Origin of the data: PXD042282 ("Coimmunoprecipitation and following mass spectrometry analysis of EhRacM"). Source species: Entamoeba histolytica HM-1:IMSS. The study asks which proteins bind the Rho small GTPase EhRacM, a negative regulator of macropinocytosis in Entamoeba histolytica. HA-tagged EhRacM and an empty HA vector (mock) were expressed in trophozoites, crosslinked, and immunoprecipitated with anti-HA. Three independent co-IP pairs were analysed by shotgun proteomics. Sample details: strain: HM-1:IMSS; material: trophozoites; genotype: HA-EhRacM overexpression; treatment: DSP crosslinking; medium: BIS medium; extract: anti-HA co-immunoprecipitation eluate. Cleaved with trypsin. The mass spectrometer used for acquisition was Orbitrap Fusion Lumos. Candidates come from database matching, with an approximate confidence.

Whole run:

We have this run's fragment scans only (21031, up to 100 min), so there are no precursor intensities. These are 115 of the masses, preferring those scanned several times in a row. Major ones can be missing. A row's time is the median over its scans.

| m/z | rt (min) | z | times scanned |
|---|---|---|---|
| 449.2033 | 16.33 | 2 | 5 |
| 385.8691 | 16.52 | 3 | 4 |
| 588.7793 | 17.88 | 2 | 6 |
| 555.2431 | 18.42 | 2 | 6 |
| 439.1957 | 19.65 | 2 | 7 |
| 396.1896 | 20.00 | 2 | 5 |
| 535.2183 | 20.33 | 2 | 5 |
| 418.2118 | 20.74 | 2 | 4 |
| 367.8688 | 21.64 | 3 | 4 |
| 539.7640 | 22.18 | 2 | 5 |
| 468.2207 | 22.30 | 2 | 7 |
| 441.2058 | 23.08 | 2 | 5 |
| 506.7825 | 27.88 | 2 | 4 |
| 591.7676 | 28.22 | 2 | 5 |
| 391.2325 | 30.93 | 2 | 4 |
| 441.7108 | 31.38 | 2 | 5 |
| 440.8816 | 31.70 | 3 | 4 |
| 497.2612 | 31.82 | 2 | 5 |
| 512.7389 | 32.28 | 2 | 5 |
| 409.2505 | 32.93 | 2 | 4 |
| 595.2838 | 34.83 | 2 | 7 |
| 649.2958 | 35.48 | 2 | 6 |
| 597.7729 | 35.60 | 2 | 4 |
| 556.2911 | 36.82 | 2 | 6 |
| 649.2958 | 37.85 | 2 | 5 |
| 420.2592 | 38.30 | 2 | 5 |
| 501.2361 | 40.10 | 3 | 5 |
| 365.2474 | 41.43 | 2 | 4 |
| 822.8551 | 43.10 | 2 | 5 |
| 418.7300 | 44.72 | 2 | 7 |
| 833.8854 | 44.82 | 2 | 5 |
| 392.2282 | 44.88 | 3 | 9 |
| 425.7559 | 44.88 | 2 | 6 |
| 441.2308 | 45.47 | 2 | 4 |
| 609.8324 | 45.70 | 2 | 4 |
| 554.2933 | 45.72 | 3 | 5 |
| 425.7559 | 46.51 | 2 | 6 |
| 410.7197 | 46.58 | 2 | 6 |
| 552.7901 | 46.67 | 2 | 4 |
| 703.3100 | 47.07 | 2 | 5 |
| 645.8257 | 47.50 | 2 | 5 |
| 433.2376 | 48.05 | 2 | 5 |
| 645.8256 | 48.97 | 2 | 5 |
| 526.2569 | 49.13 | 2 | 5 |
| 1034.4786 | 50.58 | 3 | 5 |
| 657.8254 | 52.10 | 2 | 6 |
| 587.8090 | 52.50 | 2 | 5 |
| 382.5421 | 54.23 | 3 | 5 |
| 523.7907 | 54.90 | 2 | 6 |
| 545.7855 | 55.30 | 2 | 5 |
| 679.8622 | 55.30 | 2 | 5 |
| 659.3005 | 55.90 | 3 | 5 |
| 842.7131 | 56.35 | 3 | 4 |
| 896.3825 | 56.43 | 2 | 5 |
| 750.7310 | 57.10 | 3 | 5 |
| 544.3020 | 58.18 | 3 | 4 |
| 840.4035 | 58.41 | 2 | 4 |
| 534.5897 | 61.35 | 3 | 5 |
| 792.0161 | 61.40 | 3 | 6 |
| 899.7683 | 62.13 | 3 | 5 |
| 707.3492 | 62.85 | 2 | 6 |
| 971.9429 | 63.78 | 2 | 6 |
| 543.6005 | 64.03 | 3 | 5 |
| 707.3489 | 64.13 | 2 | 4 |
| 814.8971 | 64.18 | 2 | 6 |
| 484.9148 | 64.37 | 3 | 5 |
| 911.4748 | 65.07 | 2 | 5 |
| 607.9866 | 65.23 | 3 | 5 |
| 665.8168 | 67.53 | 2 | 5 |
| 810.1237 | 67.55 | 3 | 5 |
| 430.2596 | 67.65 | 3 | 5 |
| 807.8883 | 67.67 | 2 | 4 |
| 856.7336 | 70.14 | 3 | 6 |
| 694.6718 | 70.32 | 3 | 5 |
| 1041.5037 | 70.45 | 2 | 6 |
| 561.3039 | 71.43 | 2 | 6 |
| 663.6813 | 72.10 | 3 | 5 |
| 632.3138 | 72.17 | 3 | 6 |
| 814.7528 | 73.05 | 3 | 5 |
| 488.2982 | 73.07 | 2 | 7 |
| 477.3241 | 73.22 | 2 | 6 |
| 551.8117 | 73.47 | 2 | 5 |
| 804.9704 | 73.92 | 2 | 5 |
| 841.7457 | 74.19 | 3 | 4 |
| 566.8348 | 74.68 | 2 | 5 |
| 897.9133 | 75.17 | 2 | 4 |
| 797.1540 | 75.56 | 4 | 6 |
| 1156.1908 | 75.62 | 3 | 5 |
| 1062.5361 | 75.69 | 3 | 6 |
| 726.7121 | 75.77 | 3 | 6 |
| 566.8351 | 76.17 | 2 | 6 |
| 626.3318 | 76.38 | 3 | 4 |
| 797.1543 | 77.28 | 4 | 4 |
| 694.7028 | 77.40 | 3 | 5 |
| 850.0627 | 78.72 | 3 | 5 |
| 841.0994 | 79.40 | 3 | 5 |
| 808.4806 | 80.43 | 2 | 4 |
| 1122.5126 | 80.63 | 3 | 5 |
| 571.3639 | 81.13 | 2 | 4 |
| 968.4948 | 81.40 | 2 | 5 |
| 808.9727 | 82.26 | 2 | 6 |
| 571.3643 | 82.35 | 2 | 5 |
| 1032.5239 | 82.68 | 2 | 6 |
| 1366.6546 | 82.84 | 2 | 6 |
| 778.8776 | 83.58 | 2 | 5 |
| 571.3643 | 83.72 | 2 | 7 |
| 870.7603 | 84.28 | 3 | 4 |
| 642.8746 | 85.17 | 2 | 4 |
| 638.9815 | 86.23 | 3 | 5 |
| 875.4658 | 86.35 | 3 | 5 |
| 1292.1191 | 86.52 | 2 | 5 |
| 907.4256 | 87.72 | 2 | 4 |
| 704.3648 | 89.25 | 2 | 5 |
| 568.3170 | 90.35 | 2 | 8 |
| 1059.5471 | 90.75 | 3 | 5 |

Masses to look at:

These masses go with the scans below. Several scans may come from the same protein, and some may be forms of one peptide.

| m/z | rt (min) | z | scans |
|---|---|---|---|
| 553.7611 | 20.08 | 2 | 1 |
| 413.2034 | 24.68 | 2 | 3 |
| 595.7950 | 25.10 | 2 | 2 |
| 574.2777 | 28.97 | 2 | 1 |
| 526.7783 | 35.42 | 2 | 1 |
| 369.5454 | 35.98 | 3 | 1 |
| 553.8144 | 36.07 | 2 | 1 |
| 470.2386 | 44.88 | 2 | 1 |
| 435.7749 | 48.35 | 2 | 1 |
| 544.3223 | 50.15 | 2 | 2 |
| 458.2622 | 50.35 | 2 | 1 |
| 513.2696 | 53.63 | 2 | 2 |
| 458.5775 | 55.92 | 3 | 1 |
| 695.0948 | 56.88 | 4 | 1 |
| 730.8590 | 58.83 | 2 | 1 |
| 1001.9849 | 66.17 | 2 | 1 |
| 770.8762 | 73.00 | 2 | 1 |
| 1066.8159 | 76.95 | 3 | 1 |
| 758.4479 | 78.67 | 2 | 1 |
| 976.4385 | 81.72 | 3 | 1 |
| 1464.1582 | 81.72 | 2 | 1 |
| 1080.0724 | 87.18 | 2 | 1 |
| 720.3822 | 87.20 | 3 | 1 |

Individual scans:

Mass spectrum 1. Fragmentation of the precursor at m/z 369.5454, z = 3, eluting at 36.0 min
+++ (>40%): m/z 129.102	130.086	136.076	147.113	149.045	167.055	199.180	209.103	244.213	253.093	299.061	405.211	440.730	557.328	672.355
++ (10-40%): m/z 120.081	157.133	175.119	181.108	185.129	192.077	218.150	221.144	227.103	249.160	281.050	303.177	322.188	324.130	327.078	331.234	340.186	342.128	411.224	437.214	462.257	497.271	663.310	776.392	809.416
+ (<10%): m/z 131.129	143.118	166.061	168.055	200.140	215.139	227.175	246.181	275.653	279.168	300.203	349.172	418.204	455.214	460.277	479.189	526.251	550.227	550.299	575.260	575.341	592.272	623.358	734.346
Fragment assignments: y1 +K = 147.113; y2 +A = 218.150; y3 +L = 331.234; y4 +E = 460.277; y5 +P = 557.328; y5 2+ = 279.168; y6 +D = 672.355; y7 +H = 809.416; y7 2+ = 405.211; y8 2+ +A = 440.730; y9 2+ +L = 497.271; b2 +LL = 227.175; b5 +AHD = 550.299; b5 2+ = 275.653; b7 +PE = 776.392; y1-H2O = 129.102; y1-NH3 = 130.086; y2-H2O = 200.140; a2 = 199.180; int(LA-CO) = 157.133; int(AH-CO) = 181.108; int(LA) = 185.129; int(AH) = 209.103; int(PE) = 227.103; int(HD) = 253.093; int(LAH) = 322.188; int(AHD) = 324.130; int(PEL) = 340.186; int(DPE) = 342.128; int(PELA) = 411.224; int(LAHD) = 437.214; int(DPEL) = 455.214; int(HDPE) = 479.189
Proposed peptide: LLAHDPELAK, 99%
Protein: AP complex subunit beta (EHI_023600, A0A8U0WPZ3)

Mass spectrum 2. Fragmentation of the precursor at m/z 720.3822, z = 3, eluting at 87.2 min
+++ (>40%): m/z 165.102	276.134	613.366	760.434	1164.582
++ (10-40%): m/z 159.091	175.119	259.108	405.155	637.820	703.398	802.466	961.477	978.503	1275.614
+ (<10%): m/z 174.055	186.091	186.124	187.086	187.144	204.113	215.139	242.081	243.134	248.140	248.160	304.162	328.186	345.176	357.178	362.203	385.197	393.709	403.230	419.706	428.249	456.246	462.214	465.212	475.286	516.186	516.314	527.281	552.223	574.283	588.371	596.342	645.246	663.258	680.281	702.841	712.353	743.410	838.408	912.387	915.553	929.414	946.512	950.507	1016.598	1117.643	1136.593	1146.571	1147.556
Fragment assignments: y2 +TK = 248.160; y3 +N = 362.203; y4 +I = 475.286; y5 +L = 588.371; y6 +D = 703.398; y7 +V = 802.466; y8 +L = 915.553; y9 +T = 1016.598; y10 +T = 1117.643; b2 +LE = 243.134; b3 +N = 357.178; b4 +V = 456.246; b5 +A = 527.281; b8 +NQC(cam) = 929.414; y3-NH3 = 345.176; b8-NH3 = 912.387; a2 = 215.139; a4 = 428.249
Proposed peptide: LENVANQC(cam)ITTLVDLINTK, 99%
Protein: AP complex subunit beta (EHI_023600, A0A8U0WPZ3)

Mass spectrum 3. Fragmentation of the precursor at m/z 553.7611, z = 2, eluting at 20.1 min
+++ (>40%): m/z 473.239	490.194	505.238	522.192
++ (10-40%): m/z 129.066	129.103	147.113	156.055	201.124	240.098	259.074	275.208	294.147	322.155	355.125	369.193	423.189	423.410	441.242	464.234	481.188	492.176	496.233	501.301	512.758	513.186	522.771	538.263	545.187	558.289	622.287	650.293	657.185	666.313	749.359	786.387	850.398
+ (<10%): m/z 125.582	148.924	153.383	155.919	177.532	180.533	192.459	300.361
Fragment assignments: y1 +K = 147.113; y2 +M(ox) = 294.147; y3 +E = 423.189; y5 +AQ = 622.287; y7 +DI = 850.398; y1-H2O = 129.103; y5-CH4SO = 558.289; b2-NH3 = 240.098; b3-NH3 = 355.125; b5-H2O = 538.263; b6-H2O = 666.313
Proposed peptide: QQDIAQEM(ox)K, 99%
Protein: a variant or close relative of DNA double-strand break repair Rad50 ATPase (EHI_022130, C4MAT9)

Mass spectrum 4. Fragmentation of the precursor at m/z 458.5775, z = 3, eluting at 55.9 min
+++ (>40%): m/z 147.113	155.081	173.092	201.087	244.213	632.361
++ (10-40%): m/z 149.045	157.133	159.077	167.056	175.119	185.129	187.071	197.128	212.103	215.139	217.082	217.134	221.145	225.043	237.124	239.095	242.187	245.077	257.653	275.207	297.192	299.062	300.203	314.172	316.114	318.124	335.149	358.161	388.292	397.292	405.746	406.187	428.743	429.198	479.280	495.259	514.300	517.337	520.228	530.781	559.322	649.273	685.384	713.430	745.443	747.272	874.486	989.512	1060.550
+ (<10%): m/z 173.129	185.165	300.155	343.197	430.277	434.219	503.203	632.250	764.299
Fragment assignments: y1 +K = 147.113; y2 +K = 275.207; y3 +L = 388.292; y4 +E = 517.337; y5 +D = 632.361; y6 +I = 745.443; y7 +E = 874.486; y8 +D = 989.512; y8 2+ = 495.259; y9 +A = 1060.550; y9 2+ = 530.781; b2 +AE = 201.087; b3 +L = 314.172; y7-H2O 2+ = 428.743; a2 = 173.092; int(LAD) = 300.155; int(ADE) = 316.114; int(DEI) = 358.161; int(ELAD) = 429.198
Proposed peptide: AELADEIDELKK, 99%
Protein: DNA double-strand break repair Rad50 ATPase (EHI_022130, C4MAT9)

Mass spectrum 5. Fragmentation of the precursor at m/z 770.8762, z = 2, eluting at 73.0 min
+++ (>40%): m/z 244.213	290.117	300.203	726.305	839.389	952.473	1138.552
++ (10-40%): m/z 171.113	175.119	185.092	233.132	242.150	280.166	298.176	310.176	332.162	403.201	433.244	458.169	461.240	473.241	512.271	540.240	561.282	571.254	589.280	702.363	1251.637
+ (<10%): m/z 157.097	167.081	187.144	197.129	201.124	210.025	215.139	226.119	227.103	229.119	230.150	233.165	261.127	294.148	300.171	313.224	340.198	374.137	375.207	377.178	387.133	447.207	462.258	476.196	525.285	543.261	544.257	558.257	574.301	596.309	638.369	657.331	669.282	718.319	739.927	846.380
Fragment assignments: y1 +R = 175.119; y3 +SD = 377.178; y4 +Y = 540.240; y5 +E = 669.282; y6 +G = 726.305; y7 +I = 839.389; y8 +I = 952.473; y9 +W = 1138.552; y10 +I = 1251.637; b3 +AAM(ox) = 290.117; b4 +I = 403.201; b5 +W = 589.280; b6 +I = 702.363; b3-CH4SO = 226.119; b5-CH4SO = 525.285; b6-CH4SO = 638.369; a4 = 375.207; a5 = 561.282; int(IG) = 171.113; int(M(ox)I-CO) = 233.132; int(M(ox)I) = 261.127; int(IW) = 300.171; int(AM(ox)I) = 332.162; int(M(ox)IW) = 447.207
Proposed peptide: AAM(ox)IWIIGEYSDR, 99%
Protein: AP complex subunit beta (EHI_023600, A0A8U0WPZ3)

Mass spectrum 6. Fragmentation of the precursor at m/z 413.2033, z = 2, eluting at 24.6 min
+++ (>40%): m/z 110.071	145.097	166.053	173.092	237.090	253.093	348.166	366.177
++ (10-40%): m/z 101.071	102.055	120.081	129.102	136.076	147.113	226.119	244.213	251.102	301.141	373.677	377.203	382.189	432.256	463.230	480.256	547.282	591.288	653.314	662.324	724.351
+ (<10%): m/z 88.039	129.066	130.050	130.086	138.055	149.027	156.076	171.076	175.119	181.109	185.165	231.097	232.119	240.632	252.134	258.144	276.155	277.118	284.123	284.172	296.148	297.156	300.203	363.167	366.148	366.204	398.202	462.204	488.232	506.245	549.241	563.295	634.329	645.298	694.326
Fragment assignments: y1 +K = 147.113; y2 +E = 276.155; y3 +T = 377.203; y4 +E = 506.245; y5 +F = 653.314; y6 +A = 724.351; b2 +TA = 173.092; y1-H2O = 129.102; y1-NH3 = 130.086; y2-H2O = 258.144; y4-H2O = 488.232; a2 = 145.097; immonium E = 102.055; immonium F = 120.081
Proposed peptide: TAFETEK, 99%
Protein: DNA double-strand break repair Rad50 ATPase (EHI_022130, C4MAT9)

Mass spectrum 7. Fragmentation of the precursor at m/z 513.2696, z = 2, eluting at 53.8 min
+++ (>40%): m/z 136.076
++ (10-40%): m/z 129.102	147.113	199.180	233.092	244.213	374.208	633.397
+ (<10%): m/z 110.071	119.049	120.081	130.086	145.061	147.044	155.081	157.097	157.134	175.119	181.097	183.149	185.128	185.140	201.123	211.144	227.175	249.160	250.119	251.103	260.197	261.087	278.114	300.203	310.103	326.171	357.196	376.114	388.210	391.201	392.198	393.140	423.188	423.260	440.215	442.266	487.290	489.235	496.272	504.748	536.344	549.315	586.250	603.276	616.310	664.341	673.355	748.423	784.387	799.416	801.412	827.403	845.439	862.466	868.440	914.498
Fragment assignments: y1 +K = 147.113; y2 +I = 260.197; y3 +Y = 423.260; y4 +L = 536.344; y5 +P = 633.397; y6 +D = 748.423; y7 +N = 862.466; b2 +YN = 278.114; b3 +D = 393.140; b5 +PL = 603.276; y1-H2O = 129.102; y1-NH3 = 130.086; y7-NH3 = 845.439; b2-NH3 = 261.087; b3-NH3 = 376.114; b5-NH3 = 586.250; a2 = 250.119; int(PL-CO) = 183.149; int(PL) = 211.144; int(DPL) = 326.171; int(PLY) = 374.208; int(NDPL) = 440.215; int(PLYI) = 487.290; int(DPLY) = 489.235; immonium Y = 136.076
Proposed peptide: YNDPLYIK, 99%
Protein: AP complex subunit beta (EHI_023600, A0A8U0WPZ3)

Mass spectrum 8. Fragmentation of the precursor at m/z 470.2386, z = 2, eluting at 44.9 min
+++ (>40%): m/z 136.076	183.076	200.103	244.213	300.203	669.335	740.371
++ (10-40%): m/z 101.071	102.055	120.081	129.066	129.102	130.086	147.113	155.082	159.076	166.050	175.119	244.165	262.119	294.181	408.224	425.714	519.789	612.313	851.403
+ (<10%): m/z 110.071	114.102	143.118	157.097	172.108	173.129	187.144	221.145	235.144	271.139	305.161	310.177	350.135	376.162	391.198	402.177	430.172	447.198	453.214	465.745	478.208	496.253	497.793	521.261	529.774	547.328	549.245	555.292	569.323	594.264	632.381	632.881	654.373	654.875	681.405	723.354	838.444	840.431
Fragment assignments: y1 +K = 147.113; y2 +F = 294.181; y3 +N = 408.224; y4 +F = 555.292; y5 +G = 612.313; y6 +G = 669.335; y7 +A = 740.371; b2 +AQ = 200.103; b3 +A = 271.139; y1-H2O = 129.102; y1-NH3 = 130.086; y3-NH3 = 391.198; y8-NH3 = 851.403; b2-NH3 = 183.076; a2 = 172.108; int(AG) = 129.066; int(FN) = 262.119; int(GGFN) = 376.162; immonium Q = 101.071; immonium F = 120.081
Proposed peptide: AQAGGFNFK, 99%
Protein: AP complex subunit beta (EHI_023600, A0A8U0WPZ3)

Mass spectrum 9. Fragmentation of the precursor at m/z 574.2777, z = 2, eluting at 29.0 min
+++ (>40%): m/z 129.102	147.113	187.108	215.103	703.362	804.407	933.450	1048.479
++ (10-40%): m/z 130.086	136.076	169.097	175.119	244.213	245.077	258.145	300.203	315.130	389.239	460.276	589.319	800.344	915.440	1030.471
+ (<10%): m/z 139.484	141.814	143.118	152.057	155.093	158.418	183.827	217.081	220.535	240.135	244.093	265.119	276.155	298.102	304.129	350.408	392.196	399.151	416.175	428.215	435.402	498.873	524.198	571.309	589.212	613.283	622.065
Fragment assignments: y1 +K = 147.113; y2 +E = 276.155; y3 +L = 389.239; y4 +A = 460.276; y5 +E = 589.319; y6 +N = 703.362; y7 +T = 804.407; y8 +E = 933.450; y9 +D = 1048.479; b2 +VD = 215.103; y1-H2O = 129.102; y1-NH3 = 130.086; y2-H2O = 258.145; y5-H2O = 571.309; y8-H2O = 915.440; y9-H2O = 1030.471; a2 = 187.108; int(DE-CO) = 217.081; int(NE) = 244.093; int(DE) = 245.077; int(NEA) = 315.130; int(TNEA) = 416.175; int(NEAL) = 428.215
Proposed peptide: VDETNEALEK, 99%
Protein: DNA double-strand break repair Rad50 ATPase (EHI_022130, C4MAT9)

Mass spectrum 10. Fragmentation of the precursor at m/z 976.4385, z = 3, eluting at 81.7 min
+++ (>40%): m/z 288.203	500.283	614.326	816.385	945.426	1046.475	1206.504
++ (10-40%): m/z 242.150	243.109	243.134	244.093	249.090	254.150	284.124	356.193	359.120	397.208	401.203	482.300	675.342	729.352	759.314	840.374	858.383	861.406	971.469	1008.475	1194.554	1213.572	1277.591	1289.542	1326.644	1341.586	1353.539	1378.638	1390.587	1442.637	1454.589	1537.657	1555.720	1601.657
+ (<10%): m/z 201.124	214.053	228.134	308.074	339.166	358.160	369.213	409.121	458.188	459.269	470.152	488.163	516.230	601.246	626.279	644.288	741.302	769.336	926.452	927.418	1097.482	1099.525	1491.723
Fragment assignments: y2 +LR = 288.203; y4 +PD = 500.283; y5 +N = 614.326; y6 +D = 729.352; y7 +S = 816.385; y8 +E = 945.426; y9 +T = 1046.475; y10 +C(cam) = 1206.504; y11 +M(ox) = 1353.539; y12 +T = 1454.589; y13 +F = 1601.657; b4 = 401.203; b5 +D = 516.230; b6 +Q = 644.288; b7 +D = 759.314; b8 +V = 858.383; b9 +L = 971.469; b10 +Q = 1099.525; b11 +N = 1213.572; b12 +L = 1326.644; y8-H2O = 927.418; y11-CH4SO = 1289.542; y12-CH4SO = 1390.587; y13-CH4SO = 1537.657; b3-H2O = 254.150; b6-H2O = 626.279; b7-H2O = 741.302; b8-H2O = 840.374; int(SL) = 201.124; int(NL) = 228.134; int(LQ) = 242.150; int(QN) = 243.109; int(LE) = 243.134; int(DQ) = 244.093; int(TM(ox)) = 249.090; int(M(ox)C(cam)) = 308.074; int(LQN) = 356.193; int(LED) = 358.160; int(DQD) = 359.120; int(TM(ox)C(cam)) = 409.121; int(DQDV) = 458.188; int(EDQD) = 488.163
Proposed peptide: ASLEDQDVLQNLFTM(ox)C(cam)TESDNPDLR, 99%
Protein: AP complex subunit beta (EHI_023600, A0A8U0WPZ3)
Apparently also in the isolation window: GPELLTM(ox)WFGESEANVR (2+, m/z 976.46): b3 = 284.124; b4 = 397.208; y4 = 459.269; y6 = 675.342; y8 = 861.406; y9 = 1008.475; y10 = 1194.554; b11 = 1277.591; y11 = 1341.586; y12 = 1442.637; y13 = 1555.720

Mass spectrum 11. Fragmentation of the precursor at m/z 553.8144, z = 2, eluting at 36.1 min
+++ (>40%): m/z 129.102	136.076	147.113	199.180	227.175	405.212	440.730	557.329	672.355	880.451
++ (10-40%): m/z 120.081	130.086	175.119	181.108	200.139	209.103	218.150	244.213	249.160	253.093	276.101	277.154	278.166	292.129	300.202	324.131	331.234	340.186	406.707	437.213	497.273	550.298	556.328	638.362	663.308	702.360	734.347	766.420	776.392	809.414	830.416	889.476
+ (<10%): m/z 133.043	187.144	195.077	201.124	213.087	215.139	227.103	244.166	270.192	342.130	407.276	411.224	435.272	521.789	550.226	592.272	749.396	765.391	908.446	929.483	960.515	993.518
The same neutral mass as scan 1, in a different charge state and at about the same time. Recurring here: scan 1's y2, y3, y5, y6, y7, y7 2+, y8 2+ and y9 2+.
Fragment assignments: y1 +K = 147.113; y2 +A = 218.150; y3 +L = 331.234; y5 +PE = 557.329; y6 +D = 672.355; y7 +H = 809.414; y7 2+ = 405.212; y8 +A = 880.451; y8 2+ = 440.730; y9 2+ +L = 497.273; b2 +LL = 227.175; b4 +AH = 435.272; b5 +D = 550.298; b7 +PE = 776.392; b8 +L = 889.476; b9 +A = 960.515; y1-H2O = 129.102; y1-NH3 = 130.086; y2-H2O = 200.139; y2-NH3 = 201.124; a2 = 199.180; a4 = 407.276; int(AH-CO) = 181.108; int(AH) = 209.103; int(DP) = 213.087; int(PE) = 227.103; int(HD) = 253.093; int(AHD) = 324.131; int(PEL) = 340.186; int(DPE) = 342.130; int(PELA) = 411.224; int(LAHD) = 437.213
Proposed peptide: LLAHDPELAK, 99%
Protein: AP complex subunit beta (EHI_023600, A0A8U0WPZ3)

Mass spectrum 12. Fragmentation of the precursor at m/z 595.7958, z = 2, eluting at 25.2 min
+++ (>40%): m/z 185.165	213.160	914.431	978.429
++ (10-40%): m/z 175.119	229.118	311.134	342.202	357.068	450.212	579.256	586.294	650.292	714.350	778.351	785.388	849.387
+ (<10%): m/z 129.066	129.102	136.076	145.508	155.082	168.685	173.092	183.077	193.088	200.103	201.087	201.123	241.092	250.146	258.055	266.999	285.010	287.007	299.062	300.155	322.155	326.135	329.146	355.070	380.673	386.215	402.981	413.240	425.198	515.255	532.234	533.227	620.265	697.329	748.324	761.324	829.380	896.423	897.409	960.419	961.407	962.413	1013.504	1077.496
Fragment assignments: y1 +R = 175.119; y2 +M(ox) = 322.155; y3 +Q = 450.212; y4 +E = 579.256; y5 +A = 650.292; y6 +Q = 778.351; y7 +A = 849.387; y7 2+ = 425.198; y8 +E = 978.429; y9 +V = 1077.496; b2 +IV = 213.160; b3 +E = 342.202; b4 +A = 413.240; y3-CH4SO = 386.215; y4-CH4SO = 515.255; y5-CH4SO = 586.294; y6-CH4SO = 714.350; y6-NH3 = 761.324; y6-H2O 2+ = 380.673; y7-CH4SO = 785.388; y8-CH4SO = 914.431; y8-H2O = 960.419; y8-NH3 = 961.407; y9-CH4SO = 1013.504; a2 = 185.165; int(EA-CO) = 173.092; int(EA-H2O) = 183.077; int(AQ) = 200.103; int(EA) = 201.087; int(VE-CO) = 201.123; int(VE) = 229.118; int(VEA) = 300.155; int(EAQ-H2O) = 311.134; int(EAQ) = 329.146
Proposed peptide: IVEAQAEQM(ox)R, 99%
Protein: DNA double-strand break repair Rad50 ATPase (EHI_022130, C4MAT9)

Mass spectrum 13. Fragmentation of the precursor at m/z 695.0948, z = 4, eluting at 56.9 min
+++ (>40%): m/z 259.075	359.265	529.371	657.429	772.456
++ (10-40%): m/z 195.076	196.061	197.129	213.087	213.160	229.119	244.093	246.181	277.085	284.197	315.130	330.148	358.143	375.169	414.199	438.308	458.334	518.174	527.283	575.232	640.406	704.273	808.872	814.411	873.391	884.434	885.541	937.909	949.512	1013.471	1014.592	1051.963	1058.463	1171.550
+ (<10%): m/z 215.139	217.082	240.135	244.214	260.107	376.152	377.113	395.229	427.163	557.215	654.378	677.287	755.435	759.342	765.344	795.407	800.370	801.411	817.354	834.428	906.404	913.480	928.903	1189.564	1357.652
Fragment assignments: y2 +VK = 246.181; y3 +L = 359.265; y4 +V = 458.334; y5 +A = 529.371; y6 +Q = 657.429; y7 +D = 772.456; y8 +L = 885.541; y9 +E = 1014.592; y17 2+ = 949.512; y21 3+ = 801.411; y22 3+ +V = 834.428; b2 +EM(ox) = 277.085; b3 +V = 376.152; b10 = 1189.564; y6-NH3 = 640.406; y7-NH3 = 755.435; b2-CH4SO = 213.087; b2-H2O = 259.075; b3-H2O = 358.143; b4-H2O = 518.174; b9-H2O = 1058.463; b10-H2O = 1171.550; b14-H2O 2+ = 808.872; b15-H2O 2+ = 873.391; b16-H2O 2+ = 937.909; b18-H2O 2+ = 1051.963; int(PV) = 197.129; int(VI) = 213.160; int(SE) = 217.082; int(LD) = 229.119; int(DQ) = 244.093; int(VC(cam)) = 260.107; int(AVL) = 284.197; int(DQA) = 315.130; int(C(cam)SE) = 377.113; int(DQAV) = 414.199; int(KPVI) = 438.308
Proposed peptide: EM(ox)VC(cam)SEKPVIKDDSEELDQAVLVK, 99%
Protein: AP complex subunit beta (EHI_023600, A0A8U0WPZ3)

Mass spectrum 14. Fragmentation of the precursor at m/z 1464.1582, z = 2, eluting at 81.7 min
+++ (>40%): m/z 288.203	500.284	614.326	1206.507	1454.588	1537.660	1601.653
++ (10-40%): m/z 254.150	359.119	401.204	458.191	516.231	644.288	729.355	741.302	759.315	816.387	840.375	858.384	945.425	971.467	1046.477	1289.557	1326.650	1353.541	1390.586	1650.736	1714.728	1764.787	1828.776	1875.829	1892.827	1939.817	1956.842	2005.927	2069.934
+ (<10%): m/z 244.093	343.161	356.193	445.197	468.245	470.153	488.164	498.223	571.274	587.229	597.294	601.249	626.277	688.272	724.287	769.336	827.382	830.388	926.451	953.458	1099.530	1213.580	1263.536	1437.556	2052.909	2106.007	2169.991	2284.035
The same neutral mass as scan 10, in a different charge state and at about the same time. Recurring here: that scan's y6, y7, y8, y9, y10, y11, y12 and y13.
Fragment assignments: y2 +LR = 288.203; y4 +PD = 500.284; y5 +N = 614.326; y6 +D = 729.355; y7 +S = 816.387; y8 +E = 945.425; y9 +T = 1046.477; y10 +C(cam) = 1206.507; y11 +M(ox) = 1353.541; y12 +T = 1454.588; y13 +F = 1601.653; y14 +L = 1714.728; y15 +N = 1828.776; y16 +Q = 1956.842; y17 +L = 2069.934; y19 +DV = 2284.035; b4 = 401.204; b5 +D = 516.231; b6 +Q = 644.288; b7 +D = 759.315; b8 +V = 858.384; b9 +L = 971.467; b10 +Q = 1099.530; b11 +N = 1213.580; b12 +L = 1326.650; y5-NH3 = 597.294; y12-CH4SO = 1390.586; y12-NH3 = 1437.556; y13-CH4SO = 1537.660; y14-CH4SO = 1650.736; y15-CH4SO = 1764.787; y16-NH3 = 1939.817; y17-CH4SO = 2005.927; y17-NH3 = 2052.909; b3-H2O = 254.150; b5-H2O = 498.223; b6-H2O = 626.277; b7-H2O = 741.302; b8-H2O = 840.375; b9-H2O = 953.458; a8 = 830.388; int(DQ) = 244.093; int(QDV) = 343.161; int(LQN) = 356.193; int(DQD) = 359.119; int(SLED) = 445.197; int(DQDV) = 458.191; int(EDQD) = 488.164
Proposed peptide: ASLEDQDVLQNLFTM(ox)C(cam)TESDNPDLR, 99%
Protein: AP complex subunit beta (EHI_023600, A0A8U0WPZ3)

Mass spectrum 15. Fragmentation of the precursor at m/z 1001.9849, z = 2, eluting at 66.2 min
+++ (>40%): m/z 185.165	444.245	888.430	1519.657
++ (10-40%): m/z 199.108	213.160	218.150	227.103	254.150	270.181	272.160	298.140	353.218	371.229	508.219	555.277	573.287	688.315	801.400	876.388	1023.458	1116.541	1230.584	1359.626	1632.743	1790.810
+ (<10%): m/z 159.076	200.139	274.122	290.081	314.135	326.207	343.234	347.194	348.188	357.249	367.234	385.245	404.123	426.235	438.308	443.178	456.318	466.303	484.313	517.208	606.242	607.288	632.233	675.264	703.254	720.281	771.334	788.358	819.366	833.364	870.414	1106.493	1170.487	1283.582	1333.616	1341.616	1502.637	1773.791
Fragment assignments: y2 +AK = 218.150; y3 +E = 347.194; y4 +P = 444.245; y5 +E = 573.287; y6 +D = 688.315; y7 +L = 801.400; y8 +S = 888.430; y10 +LD = 1116.541; y11 +N = 1230.584; y12 +E = 1359.626; y13 +C(cam) = 1519.657; y14 +L = 1632.743; y16 +GT = 1790.810; b2 +VI = 213.160; b3 +G = 270.181; b4 +T = 371.229; b5 +L = 484.313; y2-H2O = 200.139; y4-H2O = 426.235; y5-H2O = 555.277; y11-NH3 2+ = 607.288; y12-H2O = 1341.616; y13-NH3 = 1502.637; y16-NH3 = 1773.791; b4-H2O = 353.218; b5-H2O = 466.303; a2 = 185.165; a4 = 343.234; a5 = 456.318; int(GT) = 159.076; int(EP-CO) = 199.108; int(EP) = 227.103; int(IGT-H2O) = 254.150; int(IGT) = 272.160; int(LC(cam)) = 274.122; int(C(cam)E) = 290.081; int(PEA) = 298.140; int(IGTL) = 385.245; int(C(cam)EN) = 404.123; int(LC(cam)EN) = 517.208
Proposed peptide: VIGTLC(cam)ENLDSLDEPEAK, 99%
Protein: AP complex subunit beta (EHI_023600, A0A8U0WPZ3)

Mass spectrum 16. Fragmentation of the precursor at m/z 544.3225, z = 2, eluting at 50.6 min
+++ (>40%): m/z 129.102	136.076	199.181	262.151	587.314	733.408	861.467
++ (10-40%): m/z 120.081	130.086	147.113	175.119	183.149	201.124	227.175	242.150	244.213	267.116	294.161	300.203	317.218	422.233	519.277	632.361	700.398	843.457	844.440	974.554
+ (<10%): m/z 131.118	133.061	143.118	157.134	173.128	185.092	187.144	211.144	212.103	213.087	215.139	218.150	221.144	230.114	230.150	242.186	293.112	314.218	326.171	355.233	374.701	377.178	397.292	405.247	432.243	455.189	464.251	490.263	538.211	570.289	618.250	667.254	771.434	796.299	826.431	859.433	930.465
Fragment assignments: y1 +K = 147.113; y3 +GI = 317.218; y4 +D = 432.243; y5 +S = 519.277; y6 +I = 632.361; y7 +T = 733.408; y8 +Q = 861.467; y9 +L = 974.554; b2 +IL = 227.175; b3 +Q = 355.233; y1-H2O = 129.102; y1-NH3 = 130.086; y8-H2O = 843.457; y8-NH3 = 844.440; y8-H2O 2+ = 422.233; a2 = 199.181
Proposed peptide: ILQTISDGIK, 99%
Protein: DNA double-strand break repair Rad50 ATPase (EHI_022130, C4MAT9)
Apparently also in the isolation window: LKYPDNQALPIDSR (3+, m/z 543.96): y1 = 175.119; b2 = 242.186; y2 = 262.151; y3 = 377.178; b3 = 405.247; y4 = 490.263; y5 = 587.314; y6 = 700.398; y7 = 771.434; b7 = 859.433; b8 = 930.465

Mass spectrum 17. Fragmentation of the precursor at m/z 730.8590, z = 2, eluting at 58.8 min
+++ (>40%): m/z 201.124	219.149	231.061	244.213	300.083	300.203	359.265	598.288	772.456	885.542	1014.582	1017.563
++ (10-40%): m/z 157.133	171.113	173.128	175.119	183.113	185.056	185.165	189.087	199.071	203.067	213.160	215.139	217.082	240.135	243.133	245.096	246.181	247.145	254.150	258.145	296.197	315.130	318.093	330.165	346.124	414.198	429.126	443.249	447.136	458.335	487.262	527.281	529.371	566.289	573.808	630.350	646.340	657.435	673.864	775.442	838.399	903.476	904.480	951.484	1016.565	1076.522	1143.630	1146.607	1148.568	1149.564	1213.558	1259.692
Relative to scan 13, this peptide measures about 1316.65 Da lighter. Shared peaks include scan 13's y2, y3, y4, y5, y6, y7, y8 and y9.
Fragment assignments: y2 +VK = 246.181; y3 +L = 359.265; y4 +V = 458.335; y5 +A = 529.371; y6 +Q = 657.435; y7 +D = 772.456; y8 +L = 885.542; y9 +E = 1014.582; y10 +E = 1143.630; b2 +DD = 231.061; b3 +S = 318.093; b4 +E = 447.136; b3-H2O = 300.083; b4-H2O = 429.126; a2 = 203.067; int(DQA) = 315.130; int(SEE) = 346.124; int(DQAV) = 414.198
Proposed peptide: DDSEELDQAVLVK, 99%
Protein: AP complex subunit beta (EHI_023600, A0A8U0WPZ3)

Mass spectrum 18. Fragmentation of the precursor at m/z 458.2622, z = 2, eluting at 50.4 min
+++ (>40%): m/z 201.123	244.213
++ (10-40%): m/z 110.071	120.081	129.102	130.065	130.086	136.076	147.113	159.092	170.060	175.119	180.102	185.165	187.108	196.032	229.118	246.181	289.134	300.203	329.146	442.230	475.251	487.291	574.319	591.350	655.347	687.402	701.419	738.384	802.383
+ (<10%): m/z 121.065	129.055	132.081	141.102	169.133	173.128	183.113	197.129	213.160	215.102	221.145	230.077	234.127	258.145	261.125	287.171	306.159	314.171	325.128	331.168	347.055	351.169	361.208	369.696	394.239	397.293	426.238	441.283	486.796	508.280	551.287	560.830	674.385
Fragment assignments: y1 +K = 147.113; y2 +V = 246.181; y3 +D = 361.208; y4 +N = 475.251; y5 +V = 574.319; y6 +L = 687.402; b2 +DL = 229.118; y1-H2O = 129.102; y1-NH3 = 130.086; a2 = 201.123; int(VND) = 329.146; int(LVND) = 442.230
Proposed peptide: DLLVNDVK, 99%
Protein: AP complex subunit beta (EHI_023600, A0A8U0WPZ3)

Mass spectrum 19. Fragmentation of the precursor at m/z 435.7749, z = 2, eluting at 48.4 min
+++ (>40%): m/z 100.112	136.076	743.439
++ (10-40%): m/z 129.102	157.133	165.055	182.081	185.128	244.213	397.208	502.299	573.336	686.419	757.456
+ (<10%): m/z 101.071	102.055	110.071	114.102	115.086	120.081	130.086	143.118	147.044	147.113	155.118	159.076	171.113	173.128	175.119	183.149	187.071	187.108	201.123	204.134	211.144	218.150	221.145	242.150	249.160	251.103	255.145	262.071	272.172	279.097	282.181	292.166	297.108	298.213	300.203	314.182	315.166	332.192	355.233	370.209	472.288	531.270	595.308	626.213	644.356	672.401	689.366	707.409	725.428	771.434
Fragment assignments: y1 +K = 147.113; y2 +G = 204.134; y3 +Q = 332.192; y5 +GL = 502.299; y6 +A = 573.336; y7 +L = 686.419; y8 +A = 757.456; b2 +IA = 185.128; b3 +L = 298.213; y1-H2O = 129.102; y1-NH3 = 130.086; y2-NH3 = 187.108; y3-H2O = 314.182; y3-NH3 = 315.166; b8-NH3 = 707.409; a2 = 157.133; int(LAG) = 242.150; int(LAGL) = 355.233; int(AGLQ) = 370.209; immonium Q = 101.071
Proposed peptide: IALAGLQGK, 99%
Protein: DNA double-strand break repair Rad50 ATPase (EHI_022130, C4MAT9)

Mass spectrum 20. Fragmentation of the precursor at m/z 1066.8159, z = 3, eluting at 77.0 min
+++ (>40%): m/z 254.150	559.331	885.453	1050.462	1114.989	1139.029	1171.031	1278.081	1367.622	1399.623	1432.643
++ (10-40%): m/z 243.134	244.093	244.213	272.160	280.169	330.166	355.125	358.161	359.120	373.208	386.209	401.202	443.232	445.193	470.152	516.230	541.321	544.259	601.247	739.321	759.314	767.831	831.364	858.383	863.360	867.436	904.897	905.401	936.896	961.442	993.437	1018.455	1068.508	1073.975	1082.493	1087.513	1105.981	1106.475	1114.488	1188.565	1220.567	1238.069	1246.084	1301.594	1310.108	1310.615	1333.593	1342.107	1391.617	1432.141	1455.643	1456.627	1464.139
Relative to scan 14, this peptide measures about 271.12 Da heavier. The peaks in common include that scan's b4, b5, b7 and b8. Moved by the same mass: scan 14's y2 to 559.331 (y4 here), y5 to 885.453 (y7 here), y7 to 1087.513 (y9 here).
Fragment assignments: y4 = 559.331; y4 2+ = 280.169; y6 2+ +PD = 386.209; y7 +N = 885.453; y7 2+ = 443.232; y9 +SD = 1087.513; y9 2+ = 544.259; y12 2+ +C(cam)TE = 739.321; y14 2+ +TM(ox) = 863.360; y15 2+ +F = 936.896; y16 2+ +L = 993.437; y17 2+ +N = 1050.462; y18 2+ +Q = 1114.488; y19 2+ +L = 1171.031; y20 2+ +V = 1220.567; y21 2+ +D = 1278.081; y22 2+ +Q = 1342.107; y23 2+ +D = 1399.623; y24 2+ +E = 1464.139; b3 +ASL = 272.160; b4 +E = 401.202; b5 +D = 516.230; b7 +QD = 759.314; b8 +V = 858.383; y4-H2O = 541.321; y7-H2O = 867.436; y14-CH4SO 2+ = 831.364; y15-CH4SO 2+ = 904.897; y16-CH4SO 2+ = 961.442; y17-CH4SO 2+ = 1018.455; y18-NH3 2+ = 1105.981; y19-CH4SO 2+ = 1139.029; y20-CH4SO 2+ = 1188.565; y21-CH4SO 2+ = 1246.084; y22-CH4SO 2+ = 1310.108; y22-NH3 2+ = 1333.593; y23-CH4SO 2+ = 1367.622; y24-CH4SO 2+ = 1432.141; b3-H2O = 254.150; b10-NH3 = 1082.493; a4 = 373.208; int(LE) = 243.134; int(DQ) = 244.093; int(SLE) = 330.166; int(LED) = 358.161; int(DQD) = 359.120; int(SLED) = 445.193; y15-CH4SO 2+ 13C = 905.401; y18-NH3 2+ 13C = 1106.475; y18 2+ 13C = 1114.989; y22-CH4SO 2+ 13C = 1310.615; y24-CH4SO 2+ 13C = 1432.643
Proposed peptide: ASLEDQDVLQNLFTM(ox)C(cam)TESDNPDLRDR, 99%
Protein: AP complex subunit beta (EHI_023600, A0A8U0WPZ3)

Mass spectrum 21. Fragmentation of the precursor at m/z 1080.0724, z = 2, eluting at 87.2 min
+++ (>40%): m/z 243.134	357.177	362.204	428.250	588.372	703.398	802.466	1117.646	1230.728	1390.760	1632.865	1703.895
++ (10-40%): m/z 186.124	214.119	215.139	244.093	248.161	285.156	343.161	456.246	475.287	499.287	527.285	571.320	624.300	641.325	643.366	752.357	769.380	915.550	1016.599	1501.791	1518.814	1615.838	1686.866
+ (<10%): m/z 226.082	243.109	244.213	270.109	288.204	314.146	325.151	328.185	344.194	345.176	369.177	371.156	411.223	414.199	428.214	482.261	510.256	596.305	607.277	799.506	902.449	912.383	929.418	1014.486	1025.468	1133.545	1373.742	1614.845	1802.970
Same neutral mass as scan 2, in a different charge state and at about the same time. Recurring here: scan 2's y3, y4, y5, y6, y7, y8, y9 and y10.
Fragment assignments: y2 +TK = 248.161; y3 +N = 362.204; y4 +I = 475.287; y5 +L = 588.372; y6 +D = 703.398; y7 +V = 802.466; y8 +L = 915.550; y9 +T = 1016.599; y10 +T = 1117.646; y11 +I = 1230.728; y12 +C(cam) = 1390.760; y13 +Q = 1518.814; y14 +N = 1632.865; y15 +A = 1703.895; y16 +V = 1802.970; b2 +LE = 243.134; b3 +N = 357.177; b4 +V = 456.246; b5 +A = 527.285; b6 +N = 641.325; b7 +Q = 769.380; b8 +C(cam) = 929.418; y3-H2O = 344.194; y3-NH3 = 345.176; y12-NH3 = 1373.742; y13-NH3 = 1501.791; y14-H2O = 1614.845; y14-NH3 = 1615.838; y15-NH3 = 1686.866; b5-NH3 = 510.256; b6-NH3 = 624.300; b7-NH3 = 752.357; b8-NH3 = 912.383; b9-NH3 = 1025.468; a2 = 215.139; a4 = 428.250; a5 = 499.287; int(NV-CO) = 186.124; int(NV) = 214.119; int(EN-H2O) = 226.082; int(NQ) = 243.109; int(EN) = 244.093; int(NVA) = 285.156; int(ANQ) = 314.146; int(ENV-H2O) = 325.151; int(LVD) = 328.185; int(ENV) = 343.161; int(ENVA) = 414.199
Proposed peptide: LENVANQC(cam)ITTLVDLINTK, 99%
Protein: AP complex subunit beta (EHI_023600, A0A8U0WPZ3)

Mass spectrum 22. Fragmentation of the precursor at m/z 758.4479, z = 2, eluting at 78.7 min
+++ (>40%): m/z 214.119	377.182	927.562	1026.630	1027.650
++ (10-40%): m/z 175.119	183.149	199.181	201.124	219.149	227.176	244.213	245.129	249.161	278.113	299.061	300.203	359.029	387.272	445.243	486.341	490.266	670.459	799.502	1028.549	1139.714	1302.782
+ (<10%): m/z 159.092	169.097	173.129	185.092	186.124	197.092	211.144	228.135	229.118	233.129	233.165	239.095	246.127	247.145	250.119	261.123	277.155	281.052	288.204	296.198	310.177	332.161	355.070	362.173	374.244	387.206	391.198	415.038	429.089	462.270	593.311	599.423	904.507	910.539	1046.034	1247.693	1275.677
Fragment assignments: y1 +R = 175.119; y2 +I = 288.204; y3 +V = 387.272; y4 +V = 486.341; y5 +I = 599.423; y6 +A = 670.459; y7 +E = 799.502; y8 +Q = 927.562; y9 +V = 1026.630; y10 +I = 1139.714; y11 +Y = 1302.782; b2 +VN = 214.119; b3 +Y = 377.182; b4 +I = 490.266; y8-NH3 = 910.539; b2-NH3 = 197.092; a2 = 186.124; a4 = 462.270; int(VQ) = 228.135; int(YI-CO) = 249.161; int(NY-CO) = 250.119; int(YI) = 277.155; int(NY) = 278.113; int(NYI) = 391.198
Proposed peptide: VNYIVQEAIVVIR, 99%
Protein: AP complex subunit beta (EHI_023600, A0A8U0WPZ3)

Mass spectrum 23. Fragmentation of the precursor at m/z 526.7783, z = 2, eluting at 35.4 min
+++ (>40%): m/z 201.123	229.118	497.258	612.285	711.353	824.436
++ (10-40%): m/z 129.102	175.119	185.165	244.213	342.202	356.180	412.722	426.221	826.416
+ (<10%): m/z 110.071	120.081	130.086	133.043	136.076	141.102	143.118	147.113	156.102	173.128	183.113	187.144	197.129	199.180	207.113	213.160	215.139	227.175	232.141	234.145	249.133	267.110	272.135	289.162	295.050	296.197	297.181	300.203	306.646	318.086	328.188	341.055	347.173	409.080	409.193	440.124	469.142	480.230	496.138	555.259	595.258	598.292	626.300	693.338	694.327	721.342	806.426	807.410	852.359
Fragment assignments: y1 +R = 175.119; y2 +N = 289.162; y3 +H = 426.221; y4 +A = 497.258; y4 2+ = 249.133; y5 +D = 612.285; y5 2+ = 306.646; y6 +V = 711.353; y6 2+ = 356.180; y7 +L = 824.436; y7 2+ = 412.722; b2 +DI = 229.118; b3 +L = 342.202; y2-NH3 = 272.135; y3-NH3 = 409.193; y4-NH3 = 480.230; y5-NH3 = 595.258; y6-H2O = 693.338; y6-NH3 = 694.327; y6-H2O 2+ = 347.173; y7-H2O = 806.426; y7-NH3 = 807.410; a2 = 201.123; int(LV-CO) = 185.165; int(IL-CO) = 199.180; int(LV) = 213.160; int(IL) = 227.175; int(LVD) = 328.188; immonium H = 110.071
Proposed peptide: DILVDAHNR, 99%
Protein: DNA double-strand break repair Rad50 ATPase (EHI_022130, C4MAT9)

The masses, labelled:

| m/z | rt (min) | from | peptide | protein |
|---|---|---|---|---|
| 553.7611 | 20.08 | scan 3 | QQDIAQEM(ox)K | a variant or close relative of DNA double-strand break repair Rad50 ATPase (C4MAT9) |
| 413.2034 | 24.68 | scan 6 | TAFETEK | DNA double-strand break repair Rad50 ATPase (C4MAT9) |
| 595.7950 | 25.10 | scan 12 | IVEAQAEQM(ox)R | DNA double-strand break repair Rad50 ATPase (C4MAT9) |
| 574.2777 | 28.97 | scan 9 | VDETNEALEK | DNA double-strand break repair Rad50 ATPase (C4MAT9) |
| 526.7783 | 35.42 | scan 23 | DILVDAHNR | DNA double-strand break repair Rad50 ATPase (C4MAT9) |
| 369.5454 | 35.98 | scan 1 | LLAHDPELAK | AP complex subunit beta (A0A8U0WPZ3) |
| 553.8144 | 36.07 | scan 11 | LLAHDPELAK | AP complex subunit beta (A0A8U0WPZ3) |
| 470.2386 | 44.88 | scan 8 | AQAGGFNFK | AP complex subunit beta (A0A8U0WPZ3) |
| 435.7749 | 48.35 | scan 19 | IALAGLQGK | DNA double-strand break repair Rad50 ATPase (C4MAT9) |
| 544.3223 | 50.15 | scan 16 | ILQTISDGIK | DNA double-strand break repair Rad50 ATPase (C4MAT9) |
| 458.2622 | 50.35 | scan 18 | DLLVNDVK | AP complex subunit beta (A0A8U0WPZ3) |
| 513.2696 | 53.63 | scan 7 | YNDPLYIK | AP complex subunit beta (A0A8U0WPZ3) |
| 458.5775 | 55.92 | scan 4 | AELADEIDELKK | DNA double-strand break repair Rad50 ATPase (C4MAT9) |
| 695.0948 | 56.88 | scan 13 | EM(ox)VC(cam)SEKPVIKDDSEELDQAVLVK | AP complex subunit beta (A0A8U0WPZ3) |
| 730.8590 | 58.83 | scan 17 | DDSEELDQAVLVK | AP complex subunit beta (A0A8U0WPZ3) |
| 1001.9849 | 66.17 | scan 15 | VIGTLC(cam)ENLDSLDEPEAK | AP complex subunit beta (A0A8U0WPZ3) |
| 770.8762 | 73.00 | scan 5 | AAM(ox)IWIIGEYSDR | AP complex subunit beta (A0A8U0WPZ3) |
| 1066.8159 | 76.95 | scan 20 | ASLEDQDVLQNLFTM(ox)C(cam)TESDNPDLRDR | AP complex subunit beta (A0A8U0WPZ3) |
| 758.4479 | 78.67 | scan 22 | VNYIVQEAIVVIR | AP complex subunit beta (A0A8U0WPZ3) |
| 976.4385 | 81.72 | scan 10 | ASLEDQDVLQNLFTM(ox)C(cam)TESDNPDLR | AP complex subunit beta (A0A8U0WPZ3) |
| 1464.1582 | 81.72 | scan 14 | ASLEDQDVLQNLFTM(ox)C(cam)TESDNPDLR | AP complex subunit beta (A0A8U0WPZ3) |
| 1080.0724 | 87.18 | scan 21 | LENVANQC(cam)ITTLVDLINTK | AP complex subunit beta (A0A8U0WPZ3) |
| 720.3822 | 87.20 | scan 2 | LENVANQC(cam)ITTLVDLINTK | AP complex subunit beta (A0A8U0WPZ3) |

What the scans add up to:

- Scans 1, 2, 5, 7, 8, 10, 11, 13, 14, 15, 17, 18, 20, 21 and 22: 12 peptides of AP complex subunit beta (EHI_023600, A0A8U0WPZ3). These scans cover residues 315-322, 328-335, 384-415, 428-458, 495-521, 528-561 and 586-594 of its 724 residues.
- Scans 3, 4, 6, 9, 12, 16, 19 and 23: 8 peptides of DNA double-strand break repair Rad50 ATPase (EHI_022130, C4MAT9) or of its close relatives.